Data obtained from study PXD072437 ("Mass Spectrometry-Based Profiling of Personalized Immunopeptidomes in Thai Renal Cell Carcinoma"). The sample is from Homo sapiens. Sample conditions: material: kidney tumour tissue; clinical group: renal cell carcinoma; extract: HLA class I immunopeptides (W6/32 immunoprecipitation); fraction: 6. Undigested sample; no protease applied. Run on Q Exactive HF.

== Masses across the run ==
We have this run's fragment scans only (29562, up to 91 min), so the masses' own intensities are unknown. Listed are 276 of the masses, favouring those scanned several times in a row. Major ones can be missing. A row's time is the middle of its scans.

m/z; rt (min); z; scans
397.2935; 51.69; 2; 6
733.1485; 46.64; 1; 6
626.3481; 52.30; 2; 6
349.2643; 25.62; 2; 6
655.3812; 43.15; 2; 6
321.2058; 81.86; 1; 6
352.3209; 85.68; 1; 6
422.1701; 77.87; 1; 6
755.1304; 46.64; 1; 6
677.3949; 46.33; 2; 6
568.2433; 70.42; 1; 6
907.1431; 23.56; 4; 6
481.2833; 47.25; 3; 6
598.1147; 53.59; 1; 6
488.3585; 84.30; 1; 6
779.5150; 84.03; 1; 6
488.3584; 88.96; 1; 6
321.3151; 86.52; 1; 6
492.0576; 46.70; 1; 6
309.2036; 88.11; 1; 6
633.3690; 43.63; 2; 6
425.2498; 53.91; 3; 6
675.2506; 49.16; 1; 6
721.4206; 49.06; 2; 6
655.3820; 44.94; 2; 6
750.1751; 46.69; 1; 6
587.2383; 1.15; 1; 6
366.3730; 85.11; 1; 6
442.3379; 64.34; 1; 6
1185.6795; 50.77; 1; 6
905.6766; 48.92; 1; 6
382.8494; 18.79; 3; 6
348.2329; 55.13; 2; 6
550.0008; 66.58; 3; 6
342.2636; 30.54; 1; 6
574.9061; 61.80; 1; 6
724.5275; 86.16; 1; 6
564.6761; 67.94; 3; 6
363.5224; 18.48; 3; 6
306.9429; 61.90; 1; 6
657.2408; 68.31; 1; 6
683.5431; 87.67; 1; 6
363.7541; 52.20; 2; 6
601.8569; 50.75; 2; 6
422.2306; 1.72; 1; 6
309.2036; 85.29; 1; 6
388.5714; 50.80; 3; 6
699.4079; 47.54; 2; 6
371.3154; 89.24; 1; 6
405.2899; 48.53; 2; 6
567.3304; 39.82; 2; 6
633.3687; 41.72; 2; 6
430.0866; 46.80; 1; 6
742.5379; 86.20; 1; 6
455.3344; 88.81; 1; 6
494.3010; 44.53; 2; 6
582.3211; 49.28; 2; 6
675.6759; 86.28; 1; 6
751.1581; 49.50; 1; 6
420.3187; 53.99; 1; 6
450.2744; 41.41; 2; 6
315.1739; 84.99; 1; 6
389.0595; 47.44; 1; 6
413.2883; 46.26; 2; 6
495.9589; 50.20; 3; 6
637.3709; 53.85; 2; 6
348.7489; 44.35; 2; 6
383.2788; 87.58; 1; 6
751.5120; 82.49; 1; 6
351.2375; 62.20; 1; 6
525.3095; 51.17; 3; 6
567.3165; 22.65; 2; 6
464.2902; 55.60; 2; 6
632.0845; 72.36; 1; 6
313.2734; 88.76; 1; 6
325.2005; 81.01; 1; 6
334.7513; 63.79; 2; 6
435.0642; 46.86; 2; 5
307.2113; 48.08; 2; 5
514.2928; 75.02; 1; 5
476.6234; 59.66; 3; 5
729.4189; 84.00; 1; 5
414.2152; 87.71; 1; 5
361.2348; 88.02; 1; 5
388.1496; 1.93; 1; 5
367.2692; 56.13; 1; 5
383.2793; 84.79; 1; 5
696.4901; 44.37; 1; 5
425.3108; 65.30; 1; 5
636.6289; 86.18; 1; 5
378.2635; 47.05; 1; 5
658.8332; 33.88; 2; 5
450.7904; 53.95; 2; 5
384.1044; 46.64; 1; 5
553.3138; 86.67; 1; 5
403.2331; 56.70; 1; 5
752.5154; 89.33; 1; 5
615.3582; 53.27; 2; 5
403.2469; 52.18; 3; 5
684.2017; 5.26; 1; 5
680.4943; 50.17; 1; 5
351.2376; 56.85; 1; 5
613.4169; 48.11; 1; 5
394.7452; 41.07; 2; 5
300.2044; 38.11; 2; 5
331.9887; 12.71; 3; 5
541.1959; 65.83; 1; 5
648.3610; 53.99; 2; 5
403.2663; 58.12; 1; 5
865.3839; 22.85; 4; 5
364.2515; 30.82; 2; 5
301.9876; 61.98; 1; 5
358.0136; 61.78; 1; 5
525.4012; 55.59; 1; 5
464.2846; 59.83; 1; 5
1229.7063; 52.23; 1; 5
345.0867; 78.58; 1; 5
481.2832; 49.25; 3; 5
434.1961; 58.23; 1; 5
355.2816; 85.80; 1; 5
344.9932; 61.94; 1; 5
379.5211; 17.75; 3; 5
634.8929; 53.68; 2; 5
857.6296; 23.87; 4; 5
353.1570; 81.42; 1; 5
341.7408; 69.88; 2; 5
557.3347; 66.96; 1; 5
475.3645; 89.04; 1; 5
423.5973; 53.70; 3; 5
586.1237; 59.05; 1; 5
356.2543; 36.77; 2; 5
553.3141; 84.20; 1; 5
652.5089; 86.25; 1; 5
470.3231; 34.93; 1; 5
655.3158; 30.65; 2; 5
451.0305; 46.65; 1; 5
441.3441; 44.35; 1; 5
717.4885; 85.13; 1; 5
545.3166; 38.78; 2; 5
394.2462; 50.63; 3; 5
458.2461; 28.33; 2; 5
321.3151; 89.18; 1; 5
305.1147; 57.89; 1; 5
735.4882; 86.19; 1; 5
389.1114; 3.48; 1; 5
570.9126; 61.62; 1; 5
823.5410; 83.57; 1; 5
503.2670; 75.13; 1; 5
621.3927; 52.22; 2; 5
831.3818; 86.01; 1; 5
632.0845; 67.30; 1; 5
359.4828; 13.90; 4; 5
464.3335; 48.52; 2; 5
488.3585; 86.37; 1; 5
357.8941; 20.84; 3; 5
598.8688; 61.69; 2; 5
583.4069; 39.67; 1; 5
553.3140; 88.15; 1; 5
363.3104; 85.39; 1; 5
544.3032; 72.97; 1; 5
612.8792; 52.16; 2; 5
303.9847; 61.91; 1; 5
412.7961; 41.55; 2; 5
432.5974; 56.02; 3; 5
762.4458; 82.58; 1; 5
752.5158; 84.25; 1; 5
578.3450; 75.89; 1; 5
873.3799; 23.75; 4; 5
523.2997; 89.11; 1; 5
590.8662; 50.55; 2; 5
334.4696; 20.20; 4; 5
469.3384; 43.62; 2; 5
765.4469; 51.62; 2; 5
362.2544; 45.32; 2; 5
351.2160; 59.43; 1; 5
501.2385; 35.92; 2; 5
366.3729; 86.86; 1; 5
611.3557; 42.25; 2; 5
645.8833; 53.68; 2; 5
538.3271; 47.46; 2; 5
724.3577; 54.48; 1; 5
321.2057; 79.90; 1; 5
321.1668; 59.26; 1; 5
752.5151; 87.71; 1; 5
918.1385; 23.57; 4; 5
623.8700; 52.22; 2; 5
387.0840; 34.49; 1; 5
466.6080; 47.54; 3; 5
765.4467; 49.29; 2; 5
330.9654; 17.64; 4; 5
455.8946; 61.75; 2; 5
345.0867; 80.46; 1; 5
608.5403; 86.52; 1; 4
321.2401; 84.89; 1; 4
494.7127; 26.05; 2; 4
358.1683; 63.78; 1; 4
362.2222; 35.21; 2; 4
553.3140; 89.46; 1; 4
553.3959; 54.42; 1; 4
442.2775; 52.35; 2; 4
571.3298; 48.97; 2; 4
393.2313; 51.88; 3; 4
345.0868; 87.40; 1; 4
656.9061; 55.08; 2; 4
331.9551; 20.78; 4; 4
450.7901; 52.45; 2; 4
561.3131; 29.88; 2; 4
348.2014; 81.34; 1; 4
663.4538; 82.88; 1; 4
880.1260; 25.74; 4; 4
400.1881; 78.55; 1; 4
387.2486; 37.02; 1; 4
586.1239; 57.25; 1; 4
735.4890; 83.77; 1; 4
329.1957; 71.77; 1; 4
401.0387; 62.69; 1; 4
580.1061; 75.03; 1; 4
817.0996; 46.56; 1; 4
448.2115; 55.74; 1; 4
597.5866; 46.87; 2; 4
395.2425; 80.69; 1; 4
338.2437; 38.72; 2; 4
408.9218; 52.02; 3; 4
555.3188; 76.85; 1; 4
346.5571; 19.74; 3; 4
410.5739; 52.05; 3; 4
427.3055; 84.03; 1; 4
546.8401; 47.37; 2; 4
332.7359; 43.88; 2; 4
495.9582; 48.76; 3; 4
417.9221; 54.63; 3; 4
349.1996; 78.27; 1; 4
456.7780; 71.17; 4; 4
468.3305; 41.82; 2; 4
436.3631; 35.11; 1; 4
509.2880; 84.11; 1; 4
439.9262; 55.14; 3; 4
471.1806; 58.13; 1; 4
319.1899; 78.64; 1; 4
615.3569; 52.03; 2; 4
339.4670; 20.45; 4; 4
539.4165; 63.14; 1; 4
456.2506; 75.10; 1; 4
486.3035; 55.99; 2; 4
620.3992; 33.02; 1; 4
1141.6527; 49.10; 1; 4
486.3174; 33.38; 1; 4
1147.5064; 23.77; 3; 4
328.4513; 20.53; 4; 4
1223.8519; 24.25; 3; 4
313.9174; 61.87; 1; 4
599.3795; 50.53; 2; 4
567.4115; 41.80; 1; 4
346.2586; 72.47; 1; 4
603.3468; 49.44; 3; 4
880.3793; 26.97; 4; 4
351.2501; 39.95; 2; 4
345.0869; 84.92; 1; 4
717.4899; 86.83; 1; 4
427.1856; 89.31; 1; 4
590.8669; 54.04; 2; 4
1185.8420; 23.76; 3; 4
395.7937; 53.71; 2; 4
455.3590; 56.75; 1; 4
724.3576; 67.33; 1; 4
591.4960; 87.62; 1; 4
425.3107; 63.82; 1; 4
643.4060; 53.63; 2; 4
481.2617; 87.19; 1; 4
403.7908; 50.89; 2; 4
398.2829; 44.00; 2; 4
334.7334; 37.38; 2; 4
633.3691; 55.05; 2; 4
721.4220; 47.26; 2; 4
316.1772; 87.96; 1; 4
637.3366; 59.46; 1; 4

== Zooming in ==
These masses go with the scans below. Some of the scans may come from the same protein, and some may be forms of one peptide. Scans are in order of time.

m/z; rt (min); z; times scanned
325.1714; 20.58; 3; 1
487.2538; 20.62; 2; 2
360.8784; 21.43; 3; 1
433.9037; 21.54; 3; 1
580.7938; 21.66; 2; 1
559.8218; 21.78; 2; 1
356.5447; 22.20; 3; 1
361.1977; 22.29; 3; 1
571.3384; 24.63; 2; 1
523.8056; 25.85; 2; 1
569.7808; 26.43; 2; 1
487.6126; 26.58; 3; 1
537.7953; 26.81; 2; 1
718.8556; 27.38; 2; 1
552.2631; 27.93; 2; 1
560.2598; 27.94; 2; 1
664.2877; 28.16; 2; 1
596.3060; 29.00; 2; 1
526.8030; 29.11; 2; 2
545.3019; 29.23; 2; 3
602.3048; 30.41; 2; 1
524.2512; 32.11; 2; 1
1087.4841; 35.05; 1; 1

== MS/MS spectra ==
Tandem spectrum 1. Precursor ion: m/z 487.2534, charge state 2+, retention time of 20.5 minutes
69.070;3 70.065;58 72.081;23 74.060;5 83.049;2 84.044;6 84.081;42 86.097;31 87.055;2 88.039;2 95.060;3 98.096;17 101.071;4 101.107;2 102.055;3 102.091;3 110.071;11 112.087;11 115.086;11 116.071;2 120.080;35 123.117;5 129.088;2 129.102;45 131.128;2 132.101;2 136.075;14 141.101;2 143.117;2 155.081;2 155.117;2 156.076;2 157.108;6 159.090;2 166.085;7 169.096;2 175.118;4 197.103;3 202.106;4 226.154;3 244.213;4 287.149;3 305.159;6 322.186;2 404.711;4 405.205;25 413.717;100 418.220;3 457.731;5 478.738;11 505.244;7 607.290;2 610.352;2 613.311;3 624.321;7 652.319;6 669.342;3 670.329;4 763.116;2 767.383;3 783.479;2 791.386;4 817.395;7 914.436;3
Suggested sequence: RGFGSFRF
Chance of being right: 0.99
Other contenders: none
Ion assignments: immonium R-17 at 112.087, immonium F at 120.080, y1 at 166.085, b2-17 at 197.103, y2-17 at 305.159, y2 at 322.186, b7^2 at 404.711, b4 at 418.220, parent-17^2 at 478.738, b5 at 505.244, y5 at 613.311, a6 at 624.321, b6 at 652.319, b7-17 at 791.386, y7 at 817.395

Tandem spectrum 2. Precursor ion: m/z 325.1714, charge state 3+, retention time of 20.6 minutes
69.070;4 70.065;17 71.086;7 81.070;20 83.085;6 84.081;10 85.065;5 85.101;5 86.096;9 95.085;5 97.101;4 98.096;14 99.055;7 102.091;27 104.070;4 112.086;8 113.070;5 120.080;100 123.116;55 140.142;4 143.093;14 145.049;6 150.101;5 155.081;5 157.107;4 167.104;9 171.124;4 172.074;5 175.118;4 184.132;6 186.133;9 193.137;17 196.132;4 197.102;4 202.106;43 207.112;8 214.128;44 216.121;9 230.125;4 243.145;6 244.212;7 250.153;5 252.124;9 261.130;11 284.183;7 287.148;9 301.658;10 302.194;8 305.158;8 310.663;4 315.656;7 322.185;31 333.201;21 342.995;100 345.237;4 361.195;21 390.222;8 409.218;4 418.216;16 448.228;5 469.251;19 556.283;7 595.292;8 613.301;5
Same neutral mass as scan 1, in a different charge state and at about the same time. The peaks in common include that scan's b4, y2 and y5.
Suggested sequence: RGFGSFRF
Chance of being right: 0.99
Other contenders: none
Ion assignments: b2-17^2 at 99.055, immonium R-17 at 112.086, immonium F at 120.080, a2 at 186.133, b2-17 at 197.102, b2 at 214.128, y2-17 at 305.158, y2 at 322.185, a3 at 333.201, b3 at 361.195, a4 at 390.222, b4 at 418.216, int(GSFR) at 448.228, y3 at 469.251, y4 at 556.283, y5-18 at 595.292, y5 at 613.301

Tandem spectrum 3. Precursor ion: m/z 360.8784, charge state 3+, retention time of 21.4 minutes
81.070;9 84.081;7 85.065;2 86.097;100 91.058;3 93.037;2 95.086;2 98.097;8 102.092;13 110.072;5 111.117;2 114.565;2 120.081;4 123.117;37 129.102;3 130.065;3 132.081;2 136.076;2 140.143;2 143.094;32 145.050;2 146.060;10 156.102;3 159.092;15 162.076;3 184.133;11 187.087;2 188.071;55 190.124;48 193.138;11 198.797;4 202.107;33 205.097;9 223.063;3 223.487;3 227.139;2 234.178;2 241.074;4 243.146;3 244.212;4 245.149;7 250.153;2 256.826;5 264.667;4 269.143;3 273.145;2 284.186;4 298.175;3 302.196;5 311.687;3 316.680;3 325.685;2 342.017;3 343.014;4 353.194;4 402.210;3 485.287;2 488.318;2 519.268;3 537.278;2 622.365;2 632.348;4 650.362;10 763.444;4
Suggested sequence: KSHPSIIIW
Chance of being right: 0.85
Other contenders: KEHAAIILW 0.10
More than one sequence is compatible with the scan.
Ion assignments, assuming the first: immonium K-17 at 84.081, immonium L/I at 86.097, immonium H at 110.072, immonium W at 159.092, y1-18 at 187.087, y1 at 205.097, b5^2 at 269.143, int(PSI) at 298.175, b6-18^2 at 316.680, b6^2 at 325.685, b3 at 353.194, b5-18 at 519.268, b5 at 537.278, a6 at 622.365, b6-18 at 632.348, b6 at 650.362, b7 at 763.444

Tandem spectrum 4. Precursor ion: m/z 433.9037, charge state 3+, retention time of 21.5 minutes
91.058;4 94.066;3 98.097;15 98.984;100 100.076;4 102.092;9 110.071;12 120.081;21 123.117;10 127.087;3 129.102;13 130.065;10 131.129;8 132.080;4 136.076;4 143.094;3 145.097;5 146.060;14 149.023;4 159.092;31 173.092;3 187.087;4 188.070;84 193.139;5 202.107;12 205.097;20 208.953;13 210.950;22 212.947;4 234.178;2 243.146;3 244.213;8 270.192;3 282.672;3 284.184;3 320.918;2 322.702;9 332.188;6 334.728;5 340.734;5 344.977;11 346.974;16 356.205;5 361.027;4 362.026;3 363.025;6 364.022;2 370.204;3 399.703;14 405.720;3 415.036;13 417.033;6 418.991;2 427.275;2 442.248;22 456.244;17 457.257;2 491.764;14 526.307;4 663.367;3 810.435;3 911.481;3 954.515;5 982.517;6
Suggested sequence: ATFHQRGIALW
Chance of being right: 0.90
Other contenders: none
Ion assignments: immonium H at 110.071, immonium F at 120.081, a2 at 145.097, immonium W at 159.092, b2 at 173.092, y1-18 at 187.087, y1 at 205.097, b7^2 at 399.703, b8^2 at 456.244, b9^2 at 491.764, b8 at 911.481, b9 at 982.517

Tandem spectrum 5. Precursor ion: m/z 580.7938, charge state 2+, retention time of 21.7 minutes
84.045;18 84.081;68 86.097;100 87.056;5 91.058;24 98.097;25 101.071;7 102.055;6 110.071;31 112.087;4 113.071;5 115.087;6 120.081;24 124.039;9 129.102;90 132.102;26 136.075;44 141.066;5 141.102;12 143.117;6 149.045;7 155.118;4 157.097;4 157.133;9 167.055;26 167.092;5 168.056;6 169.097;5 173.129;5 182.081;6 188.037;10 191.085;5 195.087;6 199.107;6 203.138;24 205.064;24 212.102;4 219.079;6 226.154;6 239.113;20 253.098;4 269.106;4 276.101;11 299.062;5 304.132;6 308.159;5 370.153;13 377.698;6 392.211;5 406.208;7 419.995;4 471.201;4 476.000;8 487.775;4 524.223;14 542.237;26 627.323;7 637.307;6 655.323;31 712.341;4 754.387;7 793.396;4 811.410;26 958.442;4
Suggested sequence: THMTAIVGM[Oxidation]AL
Chance of being right: 0.99
Other contenders: none
Ion assignments: immonium L/I at 86.097, immonium H at 110.071, y1 at 132.102, y2 at 203.138, b2 at 239.113, int(GM[Oxidation]A) at 276.101, int(MTA) at 304.132, b3 at 370.153, b7^2 at 377.698, b8^2 at 406.208, b4 at 471.201, b5-18 at 524.223, b5 at 542.237, a6 at 627.323, b6-18 at 637.307, b6 at 655.323, b7 at 754.387, b8-18 at 793.396, b8 at 811.410, b9 at 958.442

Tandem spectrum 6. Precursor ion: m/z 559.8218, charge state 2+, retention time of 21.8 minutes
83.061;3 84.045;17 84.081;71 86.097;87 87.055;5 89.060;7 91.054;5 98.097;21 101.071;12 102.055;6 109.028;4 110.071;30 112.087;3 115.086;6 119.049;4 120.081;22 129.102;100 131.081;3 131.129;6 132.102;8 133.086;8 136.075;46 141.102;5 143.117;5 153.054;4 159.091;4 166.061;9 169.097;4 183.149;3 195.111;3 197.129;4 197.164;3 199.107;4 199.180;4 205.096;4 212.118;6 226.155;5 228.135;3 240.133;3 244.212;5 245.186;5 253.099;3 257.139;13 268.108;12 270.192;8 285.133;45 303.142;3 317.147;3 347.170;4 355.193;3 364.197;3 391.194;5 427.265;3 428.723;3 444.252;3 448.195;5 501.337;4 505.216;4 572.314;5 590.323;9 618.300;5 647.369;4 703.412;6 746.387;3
Suggested sequence: FHYGIKQLL
Chance of being right: 0.99
Other contenders: none
Ion assignments: immonium Q-17 at 84.045, immonium K-17 at 84.081, immonium L/I at 86.097, immonium Q at 101.071, immonium H at 110.071, immonium F at 120.081, y1 at 132.102, immonium Y at 136.075, y2 at 245.186, a2 at 257.139, b2 at 285.133, int(GIKQ) at 427.265, b7-18^2 at 428.723, b3 at 448.195, y4 at 501.337, b4 at 505.216, b5 at 618.300, b6 at 746.387

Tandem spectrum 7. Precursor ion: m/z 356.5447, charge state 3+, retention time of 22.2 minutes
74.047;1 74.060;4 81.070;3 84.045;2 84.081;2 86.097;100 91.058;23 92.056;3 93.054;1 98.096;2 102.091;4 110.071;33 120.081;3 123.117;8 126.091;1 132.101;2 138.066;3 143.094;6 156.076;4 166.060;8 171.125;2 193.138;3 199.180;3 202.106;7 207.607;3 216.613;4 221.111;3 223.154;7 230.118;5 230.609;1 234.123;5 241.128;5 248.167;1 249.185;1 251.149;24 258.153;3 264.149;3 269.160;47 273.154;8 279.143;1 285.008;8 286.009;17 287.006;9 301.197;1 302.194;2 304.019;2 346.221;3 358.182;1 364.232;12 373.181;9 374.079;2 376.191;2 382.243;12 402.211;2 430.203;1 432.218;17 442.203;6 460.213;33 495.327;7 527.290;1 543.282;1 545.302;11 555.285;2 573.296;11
Suggested sequence: TRDSLLIHL
Chance of being right: 0.99
Other contenders: none
Ion assignments: a1 at 74.060, immonium L/I at 86.097, immonium H at 110.071, y1 at 132.101, b4^2 at 230.609, b2-17 at 241.128, y4^2 at 248.167, y2-18 at 251.149, b2 at 258.153, y2 at 269.160, y3-18 at 364.232, b3 at 373.181, y3 at 382.243, a4 at 432.218, b4-18 at 442.203, b4 at 460.213, y4 at 495.327, a5 at 545.302, b5-18 at 555.285, b5 at 573.296

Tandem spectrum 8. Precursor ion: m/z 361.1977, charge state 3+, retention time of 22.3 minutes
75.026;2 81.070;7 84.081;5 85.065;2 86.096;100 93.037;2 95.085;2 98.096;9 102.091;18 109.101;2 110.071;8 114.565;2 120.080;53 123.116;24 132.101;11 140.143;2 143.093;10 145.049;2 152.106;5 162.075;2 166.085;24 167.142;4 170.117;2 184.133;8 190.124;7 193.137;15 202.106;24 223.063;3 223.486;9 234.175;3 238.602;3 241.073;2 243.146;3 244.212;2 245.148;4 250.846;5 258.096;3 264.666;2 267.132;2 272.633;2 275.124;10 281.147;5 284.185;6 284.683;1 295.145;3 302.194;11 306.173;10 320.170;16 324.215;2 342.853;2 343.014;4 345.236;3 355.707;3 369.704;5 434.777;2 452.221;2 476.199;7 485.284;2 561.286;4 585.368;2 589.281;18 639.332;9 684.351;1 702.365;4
Suggested sequence: HHSNILLTF
Chance of being right: 0.95
Other contenders: none
Ion assignments: immonium L/I at 86.096, immonium H at 110.071, immonium F at 120.080, y1 at 166.085, b4^2 at 238.602, y2 at 267.132, b2 at 275.124, b5^2 at 295.145, int(HSNI) at 452.221, b4 at 476.199, a5 at 561.286, b5 at 589.281, b6-18 at 684.351, b6 at 702.365

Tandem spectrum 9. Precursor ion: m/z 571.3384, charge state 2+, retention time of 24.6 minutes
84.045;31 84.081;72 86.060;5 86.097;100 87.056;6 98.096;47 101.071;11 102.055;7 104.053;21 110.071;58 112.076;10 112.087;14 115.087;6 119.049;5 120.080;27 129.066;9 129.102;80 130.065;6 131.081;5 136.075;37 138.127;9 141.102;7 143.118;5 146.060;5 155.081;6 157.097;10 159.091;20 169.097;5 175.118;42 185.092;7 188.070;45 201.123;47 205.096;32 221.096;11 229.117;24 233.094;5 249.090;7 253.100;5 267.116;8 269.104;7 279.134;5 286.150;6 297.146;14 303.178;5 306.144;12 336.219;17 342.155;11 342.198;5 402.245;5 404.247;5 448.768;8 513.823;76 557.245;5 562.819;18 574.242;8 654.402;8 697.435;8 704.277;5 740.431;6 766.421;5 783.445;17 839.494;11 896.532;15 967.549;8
Suggested sequence: DLLERLVQR
Chance of being right: 0.99
Other contenders: none
Ion assignments: immonium E-18 at 84.045, immonium L/I at 86.097, immonium Q at 101.071, immonium E at 102.055, immonium R-17 at 112.087, y1 at 175.118, a2 at 201.123, b2 at 229.117, y2-17 at 286.150, y2 at 303.178, y5^2 at 336.219, b3 at 342.198, y3 at 402.245, y7-17^2 at 448.768, y8^2 at 513.823, parent-17^2 at 562.819, y5-17 at 654.402, b6 at 740.431, y6-17 at 783.445, b7 at 839.494, y7-17 at 896.532, b8 at 967.549

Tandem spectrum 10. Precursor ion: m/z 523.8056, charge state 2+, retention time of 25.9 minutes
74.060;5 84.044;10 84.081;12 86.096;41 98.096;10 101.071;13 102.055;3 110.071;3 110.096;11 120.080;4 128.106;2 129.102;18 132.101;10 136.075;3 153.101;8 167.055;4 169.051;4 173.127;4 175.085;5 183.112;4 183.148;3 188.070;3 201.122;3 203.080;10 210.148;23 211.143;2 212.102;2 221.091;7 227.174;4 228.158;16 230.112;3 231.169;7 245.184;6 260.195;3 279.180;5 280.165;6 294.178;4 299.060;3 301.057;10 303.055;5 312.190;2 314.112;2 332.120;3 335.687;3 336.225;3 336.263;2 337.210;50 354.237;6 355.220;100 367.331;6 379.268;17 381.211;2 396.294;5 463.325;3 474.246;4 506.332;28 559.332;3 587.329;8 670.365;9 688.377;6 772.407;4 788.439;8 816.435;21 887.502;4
Suggested sequence: MRSVLTQVL
Chance of being right: 0.90
Other contenders: none
Ion assignments: immonium T at 74.060, immonium Q-17 at 84.044, immonium L/I at 86.096, immonium Q at 101.071, y1 at 132.101, y2 at 231.169, b6-18^2 at 335.687, b4 at 474.246, a5 at 559.332, b5 at 587.329, b6-18 at 670.365, b6 at 688.377, a7 at 788.439, b7 at 816.435

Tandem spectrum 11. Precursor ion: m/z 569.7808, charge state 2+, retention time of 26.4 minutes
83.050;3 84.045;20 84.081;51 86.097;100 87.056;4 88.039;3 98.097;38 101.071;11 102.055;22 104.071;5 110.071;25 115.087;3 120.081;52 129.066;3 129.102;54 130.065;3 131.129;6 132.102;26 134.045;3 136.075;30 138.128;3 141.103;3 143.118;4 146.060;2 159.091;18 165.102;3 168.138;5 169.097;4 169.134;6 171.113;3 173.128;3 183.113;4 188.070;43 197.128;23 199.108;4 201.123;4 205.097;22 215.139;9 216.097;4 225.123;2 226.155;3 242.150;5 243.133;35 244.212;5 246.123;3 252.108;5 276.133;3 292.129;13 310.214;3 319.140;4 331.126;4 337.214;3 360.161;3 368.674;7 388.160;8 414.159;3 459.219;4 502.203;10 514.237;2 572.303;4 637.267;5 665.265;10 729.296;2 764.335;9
Suggested sequence: KSQDLFQSW
Chance of being right: 0.40
Other contenders: none
Ion assignments: immonium Q-17 at 84.045, immonium K-17 at 84.081, immonium L/I at 86.097, immonium D at 88.039, immonium Q at 101.071, immonium F at 120.081, immonium W at 159.091, b2-17 at 199.108, y1 at 205.097, y2 at 292.129, int(SQD) at 331.126, b4 at 459.219, b5 at 572.303

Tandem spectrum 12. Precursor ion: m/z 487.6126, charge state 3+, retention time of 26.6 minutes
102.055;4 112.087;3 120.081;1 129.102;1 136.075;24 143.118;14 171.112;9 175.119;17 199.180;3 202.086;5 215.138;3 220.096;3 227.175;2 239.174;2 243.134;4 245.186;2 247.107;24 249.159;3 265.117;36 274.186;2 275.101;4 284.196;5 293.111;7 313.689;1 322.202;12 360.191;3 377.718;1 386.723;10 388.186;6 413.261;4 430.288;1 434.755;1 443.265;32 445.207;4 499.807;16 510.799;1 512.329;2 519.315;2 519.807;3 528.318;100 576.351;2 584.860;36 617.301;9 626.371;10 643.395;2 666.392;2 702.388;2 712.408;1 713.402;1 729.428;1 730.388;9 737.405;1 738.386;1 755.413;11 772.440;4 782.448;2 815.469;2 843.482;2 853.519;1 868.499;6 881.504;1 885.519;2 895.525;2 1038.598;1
Suggested sequence: EYLGLLENVRVR
Chance of being right: 0.99
Other contenders: none
Ion assignments: a1 at 102.055, immonium R-17 at 112.087, immonium Y at 136.075, int(LG-28) at 143.118, int(LG) at 171.112, y1 at 175.119, int(LL-28) at 199.180, int(LE-28) at 215.138, int(LL) at 227.175, int(LE) at 243.134, a2 at 265.117, y2 at 274.186, b2-18 at 275.101, int(LGL) at 284.196, b2 at 293.111, y5-17^2 at 313.689, y5^2 at 322.202, y6-18^2 at 377.718, y6^2 at 386.723, b3-18 at 388.186, y3-17 at 413.261, y3 at 430.288, y7-17^2 at 434.755, y7^2 at 443.265, b4-18 at 445.207, y8^2 at 499.807, y4-17 at 512.329, y9-18^2 at 519.315, y9-17^2 at 519.807, y9^2 at 528.318, y10-17^2 at 576.351, y10^2 at 584.860, y5-17 at 626.371, y5 at 643.395, y11^2 at 666.392, y6-17 at 755.413, y6 at 772.440, y7-17 at 868.499, y7 at 885.519, y9-17 at 1038.598

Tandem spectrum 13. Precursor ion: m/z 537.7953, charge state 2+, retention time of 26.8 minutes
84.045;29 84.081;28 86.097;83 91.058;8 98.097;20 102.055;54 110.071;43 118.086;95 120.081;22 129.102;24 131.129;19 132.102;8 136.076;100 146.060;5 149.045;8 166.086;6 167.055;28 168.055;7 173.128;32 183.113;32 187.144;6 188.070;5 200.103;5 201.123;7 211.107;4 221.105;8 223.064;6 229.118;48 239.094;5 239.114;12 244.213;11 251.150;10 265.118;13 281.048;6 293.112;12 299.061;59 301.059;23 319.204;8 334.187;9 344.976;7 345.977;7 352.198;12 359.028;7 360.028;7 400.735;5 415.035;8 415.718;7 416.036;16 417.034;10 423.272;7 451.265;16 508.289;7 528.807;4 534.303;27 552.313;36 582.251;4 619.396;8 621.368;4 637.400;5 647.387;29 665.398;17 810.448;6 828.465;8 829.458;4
Suggested sequence: SLLHTIYEV
Chance of being right: 0.95
Other contenders: none
Ion assignments: immonium E-18 at 84.045, immonium L/I at 86.097, immonium E at 102.055, immonium H at 110.071, y1 at 118.086, immonium Y at 136.076, a2 at 173.128, b2-18 at 183.113, b2 at 201.123, int(HT-18) at 221.105, y2-18 at 229.118, int(HT) at 239.114, int(LH) at 251.150, int(YE-28) at 265.118, int(YE) at 293.112, int(LHT-18) at 334.187, int(LHT) at 352.198, a4 at 423.272, b4 at 451.265, b5-18 at 534.303, b5 at 552.313, a6 at 637.400, b6-18 at 647.387, b6 at 665.398, b7-18 at 810.448, b7 at 828.465

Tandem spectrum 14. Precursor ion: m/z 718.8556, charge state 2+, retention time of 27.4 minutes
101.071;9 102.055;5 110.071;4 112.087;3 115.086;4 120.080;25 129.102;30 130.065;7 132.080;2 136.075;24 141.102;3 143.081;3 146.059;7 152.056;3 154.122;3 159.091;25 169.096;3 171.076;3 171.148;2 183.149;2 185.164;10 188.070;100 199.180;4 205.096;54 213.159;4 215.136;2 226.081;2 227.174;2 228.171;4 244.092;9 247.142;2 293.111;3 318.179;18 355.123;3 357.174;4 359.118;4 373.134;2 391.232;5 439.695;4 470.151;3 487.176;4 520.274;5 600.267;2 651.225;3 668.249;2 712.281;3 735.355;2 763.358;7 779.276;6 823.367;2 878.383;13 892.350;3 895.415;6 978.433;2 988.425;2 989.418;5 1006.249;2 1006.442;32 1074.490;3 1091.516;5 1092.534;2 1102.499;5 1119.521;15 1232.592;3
Suggested sequence: KVYENEDQLLW
Chance of being right: 0.99
Other contenders: none
Ion assignments: immonium Q at 101.071, immonium E at 102.055, immonium Y at 136.075, immonium W at 159.091, int(LL-28) at 199.180, y1 at 205.096, int(EN-18) at 226.081, int(LL) at 227.174, b2 at 228.171, int(EN) at 244.092, int(YE) at 293.111, y2 at 318.179, int(ENE-18) at 355.123, int(DQL) at 357.174, int(NED) at 359.118, int(ENE) at 373.134, b3 at 391.232, b7^2 at 439.695, int(NEDQ) at 487.176, b4 at 520.274, b6 at 763.358, b7 at 878.383, b8-18 at 988.425, b8-17 at 989.418, b8 at 1006.442, b9-17 at 1102.499, b9 at 1119.521

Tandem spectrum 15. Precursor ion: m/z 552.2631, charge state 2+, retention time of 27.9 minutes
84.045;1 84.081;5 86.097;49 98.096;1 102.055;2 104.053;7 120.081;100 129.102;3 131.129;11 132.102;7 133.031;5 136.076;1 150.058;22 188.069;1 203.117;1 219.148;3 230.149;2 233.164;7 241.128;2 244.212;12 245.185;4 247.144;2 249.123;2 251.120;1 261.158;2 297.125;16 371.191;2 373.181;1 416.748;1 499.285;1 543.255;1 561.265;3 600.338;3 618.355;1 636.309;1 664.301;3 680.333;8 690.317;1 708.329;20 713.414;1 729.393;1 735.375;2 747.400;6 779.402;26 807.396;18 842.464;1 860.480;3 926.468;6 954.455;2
Suggested sequence: TRDSTFVFM
Chance of being right: 0.99
Other contenders: none
Ion assignments: immonium M at 104.053, immonium F at 120.081, y1 at 150.058, int(FV-28) at 219.148, b2-17 at 241.128, int(FV) at 247.144, int(TF) at 249.123, y2 at 297.125, b3 at 373.181, b5 at 561.265, a6 at 680.333, b6-18 at 690.317, b6 at 708.329, a7 at 779.402, b7 at 807.396

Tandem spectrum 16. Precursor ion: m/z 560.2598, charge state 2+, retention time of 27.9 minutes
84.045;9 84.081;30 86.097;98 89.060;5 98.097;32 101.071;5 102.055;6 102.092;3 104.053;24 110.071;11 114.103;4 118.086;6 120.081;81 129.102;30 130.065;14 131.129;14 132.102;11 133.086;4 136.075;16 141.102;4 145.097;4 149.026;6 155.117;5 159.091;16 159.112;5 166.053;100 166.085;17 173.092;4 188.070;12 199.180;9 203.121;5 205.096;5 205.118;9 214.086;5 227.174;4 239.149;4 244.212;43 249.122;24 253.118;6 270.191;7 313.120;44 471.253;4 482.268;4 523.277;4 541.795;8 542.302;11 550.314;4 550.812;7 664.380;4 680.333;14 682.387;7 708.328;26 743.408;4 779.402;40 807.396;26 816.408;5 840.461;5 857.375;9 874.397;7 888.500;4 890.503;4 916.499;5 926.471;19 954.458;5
Against scan 15, this peptide measures about 15.99 Da heavier. The peaks in common include that scan's b6 and b7. Moved by the same mass: that scan's y1 to 166.053, y2 to 313.120.
Suggested sequence: TRDSTFVFM[Oxidation]
Chance of being right: 0.90
Other contenders: none
Ion assignments: y1-64 at 102.055, immonium M at 104.053, immonium F at 120.081, y1 at 166.053, y2-64 at 249.122, y2 at 313.120, a6 at 680.333, b6 at 708.328, a7 at 779.402, b7 at 807.396, a8 at 926.471, b8 at 954.458

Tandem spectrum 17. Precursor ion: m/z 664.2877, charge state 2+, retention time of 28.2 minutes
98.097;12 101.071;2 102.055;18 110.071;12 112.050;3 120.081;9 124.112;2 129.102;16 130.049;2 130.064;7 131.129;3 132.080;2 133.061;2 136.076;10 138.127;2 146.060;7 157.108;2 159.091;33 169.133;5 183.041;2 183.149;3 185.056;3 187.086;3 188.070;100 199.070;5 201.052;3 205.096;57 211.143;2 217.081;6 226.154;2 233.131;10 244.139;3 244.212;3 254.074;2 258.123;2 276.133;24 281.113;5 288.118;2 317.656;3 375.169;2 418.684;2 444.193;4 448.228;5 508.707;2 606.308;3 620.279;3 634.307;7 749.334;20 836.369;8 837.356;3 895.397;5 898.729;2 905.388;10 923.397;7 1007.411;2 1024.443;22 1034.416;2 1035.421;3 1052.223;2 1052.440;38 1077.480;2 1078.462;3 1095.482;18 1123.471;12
Suggested sequence: RSFGWDSSEAW
Chance of being right: 0.99
Other contenders: none
Ion assignments: immonium E at 102.055, immonium F at 120.081, immonium W at 159.091, y1-18 at 187.086, int(SE-18) at 199.070, y1 at 205.096, int(SE) at 217.081, b2 at 244.139, y2-18 at 258.123, y2 at 276.133, int(SEA) at 288.118, b5^2 at 317.656, b6^2 at 375.169, b7^2 at 418.684, b4 at 448.228, a5 at 606.308, b5 at 634.307, b6 at 749.334, b7 at 836.369, a8 at 895.397, b8-18 at 905.388, b8 at 923.397, a9 at 1024.443, b9-17 at 1035.421, b9 at 1052.440, a10 at 1095.482, b10 at 1123.471

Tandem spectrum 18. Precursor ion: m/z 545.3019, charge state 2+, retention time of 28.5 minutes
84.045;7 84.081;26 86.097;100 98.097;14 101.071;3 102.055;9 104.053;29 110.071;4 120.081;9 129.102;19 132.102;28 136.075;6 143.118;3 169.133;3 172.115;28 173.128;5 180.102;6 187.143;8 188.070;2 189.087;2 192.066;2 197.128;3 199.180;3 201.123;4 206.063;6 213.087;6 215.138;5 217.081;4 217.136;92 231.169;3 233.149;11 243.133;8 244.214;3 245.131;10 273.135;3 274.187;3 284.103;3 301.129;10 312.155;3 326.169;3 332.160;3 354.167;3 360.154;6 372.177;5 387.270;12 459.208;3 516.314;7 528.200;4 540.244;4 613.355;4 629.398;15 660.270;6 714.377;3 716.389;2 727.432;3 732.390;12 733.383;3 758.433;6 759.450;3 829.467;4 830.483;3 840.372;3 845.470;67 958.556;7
Suggested sequence: MISELEVRL
Chance of being right: 0.98
Other contenders: none
Ion assignments: immonium E-18 at 84.045, immonium L/I at 86.097, immonium E at 102.055, immonium M at 104.053, y1 at 132.102, int(IS-28) at 173.128, int(SE-28) at 189.087, int(IS) at 201.123, int(EL-28) at 215.138, int(SE) at 217.081, a2 at 217.136, int(EL) at 243.133, b2 at 245.131, b3 at 332.160, int(ELE-18) at 354.167, int(ELE) at 372.177, y3 at 387.270, int(SELE) at 459.208, y4 at 516.314, y5 at 629.398, y6 at 758.433, y7 at 845.470, y8 at 958.556

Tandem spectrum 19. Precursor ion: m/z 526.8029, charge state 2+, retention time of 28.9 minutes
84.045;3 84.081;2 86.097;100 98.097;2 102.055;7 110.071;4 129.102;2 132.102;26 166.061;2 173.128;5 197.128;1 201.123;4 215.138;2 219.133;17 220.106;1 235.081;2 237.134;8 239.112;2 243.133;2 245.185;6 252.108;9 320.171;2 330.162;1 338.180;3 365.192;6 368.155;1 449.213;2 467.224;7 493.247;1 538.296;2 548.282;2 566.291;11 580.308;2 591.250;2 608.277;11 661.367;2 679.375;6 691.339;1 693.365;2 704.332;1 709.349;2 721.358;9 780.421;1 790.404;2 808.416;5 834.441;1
Suggested sequence: VHTEVIELL
Chance of being right: 0.90
Other contenders: none
Ion assignments: immonium E-18 at 84.045, immonium L/I at 86.097, immonium E at 102.055, immonium H at 110.071, y1 at 132.102, int(IE-28) at 215.138, b2 at 237.134, int(HT) at 239.112, int(IE) at 243.133, y2 at 245.185, b3-18 at 320.171, int(TEV) at 330.162, b3 at 338.180, int(HTE) at 368.155, b4-18 at 449.213, b4 at 467.224, a5 at 538.296, b5-18 at 548.282, b5 at 566.291, b6-18 at 661.367, b6 at 679.375, a7 at 780.421, b7-18 at 790.404, b7 at 808.416

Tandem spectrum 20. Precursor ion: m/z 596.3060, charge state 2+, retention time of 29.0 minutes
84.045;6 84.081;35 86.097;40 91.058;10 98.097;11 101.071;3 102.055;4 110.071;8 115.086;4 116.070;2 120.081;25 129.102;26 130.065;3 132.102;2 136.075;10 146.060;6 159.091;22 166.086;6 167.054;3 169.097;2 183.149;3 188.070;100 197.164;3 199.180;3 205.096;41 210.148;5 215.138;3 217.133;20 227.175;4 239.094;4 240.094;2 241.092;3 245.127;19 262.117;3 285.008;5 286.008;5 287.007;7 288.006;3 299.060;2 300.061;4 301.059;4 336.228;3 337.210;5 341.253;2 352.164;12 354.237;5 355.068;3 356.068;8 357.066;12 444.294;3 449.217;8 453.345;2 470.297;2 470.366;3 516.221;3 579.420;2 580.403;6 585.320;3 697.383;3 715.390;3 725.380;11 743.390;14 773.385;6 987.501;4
Suggested sequence: KVLEDGTPFW
Chance of being right: 0.99
Other contenders: none
Ion assignments: immonium E-18 at 84.045, immonium K-17 at 84.081, immonium L/I at 86.097, immonium E at 102.055, immonium F at 120.081, immonium W at 159.091, y1 at 205.096, b3 at 341.253, y2 at 352.164, y3 at 449.217, b4 at 470.297, b5 at 585.320, a7 at 715.390, b7-18 at 725.380, b7 at 743.390, b9 at 987.501

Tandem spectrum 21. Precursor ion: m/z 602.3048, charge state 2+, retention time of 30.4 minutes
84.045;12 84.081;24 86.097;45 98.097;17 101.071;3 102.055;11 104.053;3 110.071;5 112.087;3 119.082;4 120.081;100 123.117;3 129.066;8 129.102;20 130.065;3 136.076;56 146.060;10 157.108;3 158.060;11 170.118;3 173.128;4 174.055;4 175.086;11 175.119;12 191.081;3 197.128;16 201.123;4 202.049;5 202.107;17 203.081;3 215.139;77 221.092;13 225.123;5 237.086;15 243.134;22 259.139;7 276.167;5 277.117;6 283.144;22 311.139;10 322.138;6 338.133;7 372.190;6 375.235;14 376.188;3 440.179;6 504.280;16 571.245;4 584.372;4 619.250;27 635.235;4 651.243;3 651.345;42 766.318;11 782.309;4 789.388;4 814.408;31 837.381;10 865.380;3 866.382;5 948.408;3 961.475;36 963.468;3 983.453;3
Suggested sequence: EIFYFEVTR
Chance of being right: 0.99
Other contenders: none
Ion assignments: immonium E-18 at 84.045, immonium L/I at 86.097, a1 at 102.055, immonium R-17 at 112.087, immonium F at 120.081, immonium Y at 136.076, y1-18 at 157.108, int(VT-28) at 173.128, y1 at 175.119, int(VT) at 201.123, a2 at 215.139, b2-18 at 225.123, b2 at 243.134, y2-17 at 259.139, y2 at 276.167, int(FE) at 277.117, int(FY-28) at 283.144, int(FY) at 311.139, b3-18 at 372.190, y3 at 375.235, int(FEV) at 376.188, int(YFE) at 440.179, y4 at 504.280, y5 at 651.345, y6 at 814.408, y7 at 961.475

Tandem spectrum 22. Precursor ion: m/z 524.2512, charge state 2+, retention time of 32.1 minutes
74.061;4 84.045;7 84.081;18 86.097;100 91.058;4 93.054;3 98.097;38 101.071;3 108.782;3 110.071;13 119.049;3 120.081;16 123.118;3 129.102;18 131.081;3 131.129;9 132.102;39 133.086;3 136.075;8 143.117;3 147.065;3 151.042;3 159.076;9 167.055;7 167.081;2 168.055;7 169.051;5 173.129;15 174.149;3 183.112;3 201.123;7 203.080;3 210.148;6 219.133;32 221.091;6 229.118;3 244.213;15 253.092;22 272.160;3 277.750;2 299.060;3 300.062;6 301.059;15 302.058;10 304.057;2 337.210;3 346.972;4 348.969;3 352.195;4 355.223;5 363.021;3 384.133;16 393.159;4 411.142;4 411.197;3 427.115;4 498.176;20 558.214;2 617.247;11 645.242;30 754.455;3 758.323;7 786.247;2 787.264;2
Suggested sequence: DHMNFIASL
Chance of being right: 0.99
Other contenders: none
Ion assignments: immonium L/I at 86.097, immonium H at 110.071, immonium F at 120.081, int(AS-28) at 131.081, y1 at 132.102, int(AS) at 159.076, y2-18 at 201.123, y2 at 219.133, b2 at 253.092, y3-18 at 272.160, b3 at 384.133, int(MNF) at 393.159, b4 at 498.176, a5 at 617.247, b5 at 645.242, b6 at 758.323

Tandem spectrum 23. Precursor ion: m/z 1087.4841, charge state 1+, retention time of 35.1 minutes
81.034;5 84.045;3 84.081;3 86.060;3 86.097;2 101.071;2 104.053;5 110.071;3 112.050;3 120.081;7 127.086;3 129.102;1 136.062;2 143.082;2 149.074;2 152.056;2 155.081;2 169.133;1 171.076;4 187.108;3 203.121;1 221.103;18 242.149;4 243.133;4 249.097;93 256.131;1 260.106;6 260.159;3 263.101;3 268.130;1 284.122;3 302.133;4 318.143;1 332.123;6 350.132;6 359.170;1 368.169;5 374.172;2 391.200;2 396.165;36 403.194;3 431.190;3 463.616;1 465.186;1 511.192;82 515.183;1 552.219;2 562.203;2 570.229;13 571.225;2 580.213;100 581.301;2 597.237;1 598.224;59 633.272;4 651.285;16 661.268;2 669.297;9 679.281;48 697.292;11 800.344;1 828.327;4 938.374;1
Suggested sequence: [Gln->pyro-Glu]-QHFDSVMQL
Chance of being right: 0.98
Other contenders: none
Ion assignments: a1 at 84.045, immonium L/I at 86.097, immonium Q at 101.071, immonium M at 104.053, immonium H at 110.071, immonium F at 120.081, int(SV) at 187.108, a2 at 221.103, y2-18 at 242.149, b2 at 249.097, int(MQ) at 260.106, y2 at 260.159, int(FD) at 263.101, int(DSV-18) at 284.122, int(DSV) at 302.133, int(FDS-18) at 332.123, int(FDS) at 350.132, a3 at 368.169, y3 at 391.200, b3 at 396.165, b4 at 511.192, a5 at 570.229, b5-18 at 580.213, b5 at 598.224, a6 at 669.297, b6-18 at 679.281, b6 at 697.292, b7 at 828.327, b8-18 at 938.374

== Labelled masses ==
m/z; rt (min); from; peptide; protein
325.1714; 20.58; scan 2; RGFGSFRF; VCP
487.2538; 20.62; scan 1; RGFGSFRF; VCP
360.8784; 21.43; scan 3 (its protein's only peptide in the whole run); KSHPSIIIW; MANBA (rests on one peptide)
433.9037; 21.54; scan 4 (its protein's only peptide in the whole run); ATFHQRGIALW; EIF3B (rests on one peptide)
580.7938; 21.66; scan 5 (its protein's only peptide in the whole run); THMTAIVGM[Oxidation]AL; ACLY (rests on one peptide)
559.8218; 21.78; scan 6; FHYGIKQLL; UBA7
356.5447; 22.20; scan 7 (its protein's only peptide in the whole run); TRDSLLIHL; MRO (rests on one peptide)
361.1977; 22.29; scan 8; HHSNILLTF; SYNE2
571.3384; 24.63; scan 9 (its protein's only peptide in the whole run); DLLERLVQR; ATG16L2 (rests on one peptide)
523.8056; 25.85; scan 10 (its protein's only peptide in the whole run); MRSVLTQVL; UBR3 (rests on one peptide)
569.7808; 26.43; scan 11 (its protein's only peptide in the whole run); KSQDLFQSW (only a guess); OSBPL7, if the peptide is right (rests on one peptide)
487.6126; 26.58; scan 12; EYLGLLENVRVR; MYO1D
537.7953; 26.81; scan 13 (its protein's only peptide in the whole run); SLLHTIYEV; NKD1 (rests on one peptide)
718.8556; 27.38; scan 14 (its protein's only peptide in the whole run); KVYENEDQLLW; MIER3 (rests on one peptide)
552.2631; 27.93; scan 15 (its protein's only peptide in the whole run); TRDSTFVFM; FBXO11 (rests on one peptide)
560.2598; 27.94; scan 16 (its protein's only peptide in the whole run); TRDSTFVFM[Oxidation]; FBXO11 (rests on one peptide)
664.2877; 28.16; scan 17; RSFGWDSSEAW; USP47
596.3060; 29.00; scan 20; KVLEDGTPFW; UBA7
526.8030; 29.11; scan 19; VHTEVIELL; -
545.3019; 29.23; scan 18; MISELEVRL; MYH11
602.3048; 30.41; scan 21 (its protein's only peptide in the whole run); EIFYFEVTR; RASA2 (rests on one peptide)
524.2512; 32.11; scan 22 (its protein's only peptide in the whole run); DHMNFIASL; XPO7 (rests on one peptide)
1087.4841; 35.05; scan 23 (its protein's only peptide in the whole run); [Gln->pyro-Glu]-QHFDSVMQL; MOB1A (rests on one peptide)

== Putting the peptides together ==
- Scans 6 and 20: 2 peptides of Ubiquitin-like modifier-activating enzyme 7 (UBA7, P41226). These scans cover residues 681-689 and 696-705 of its 1012 residues.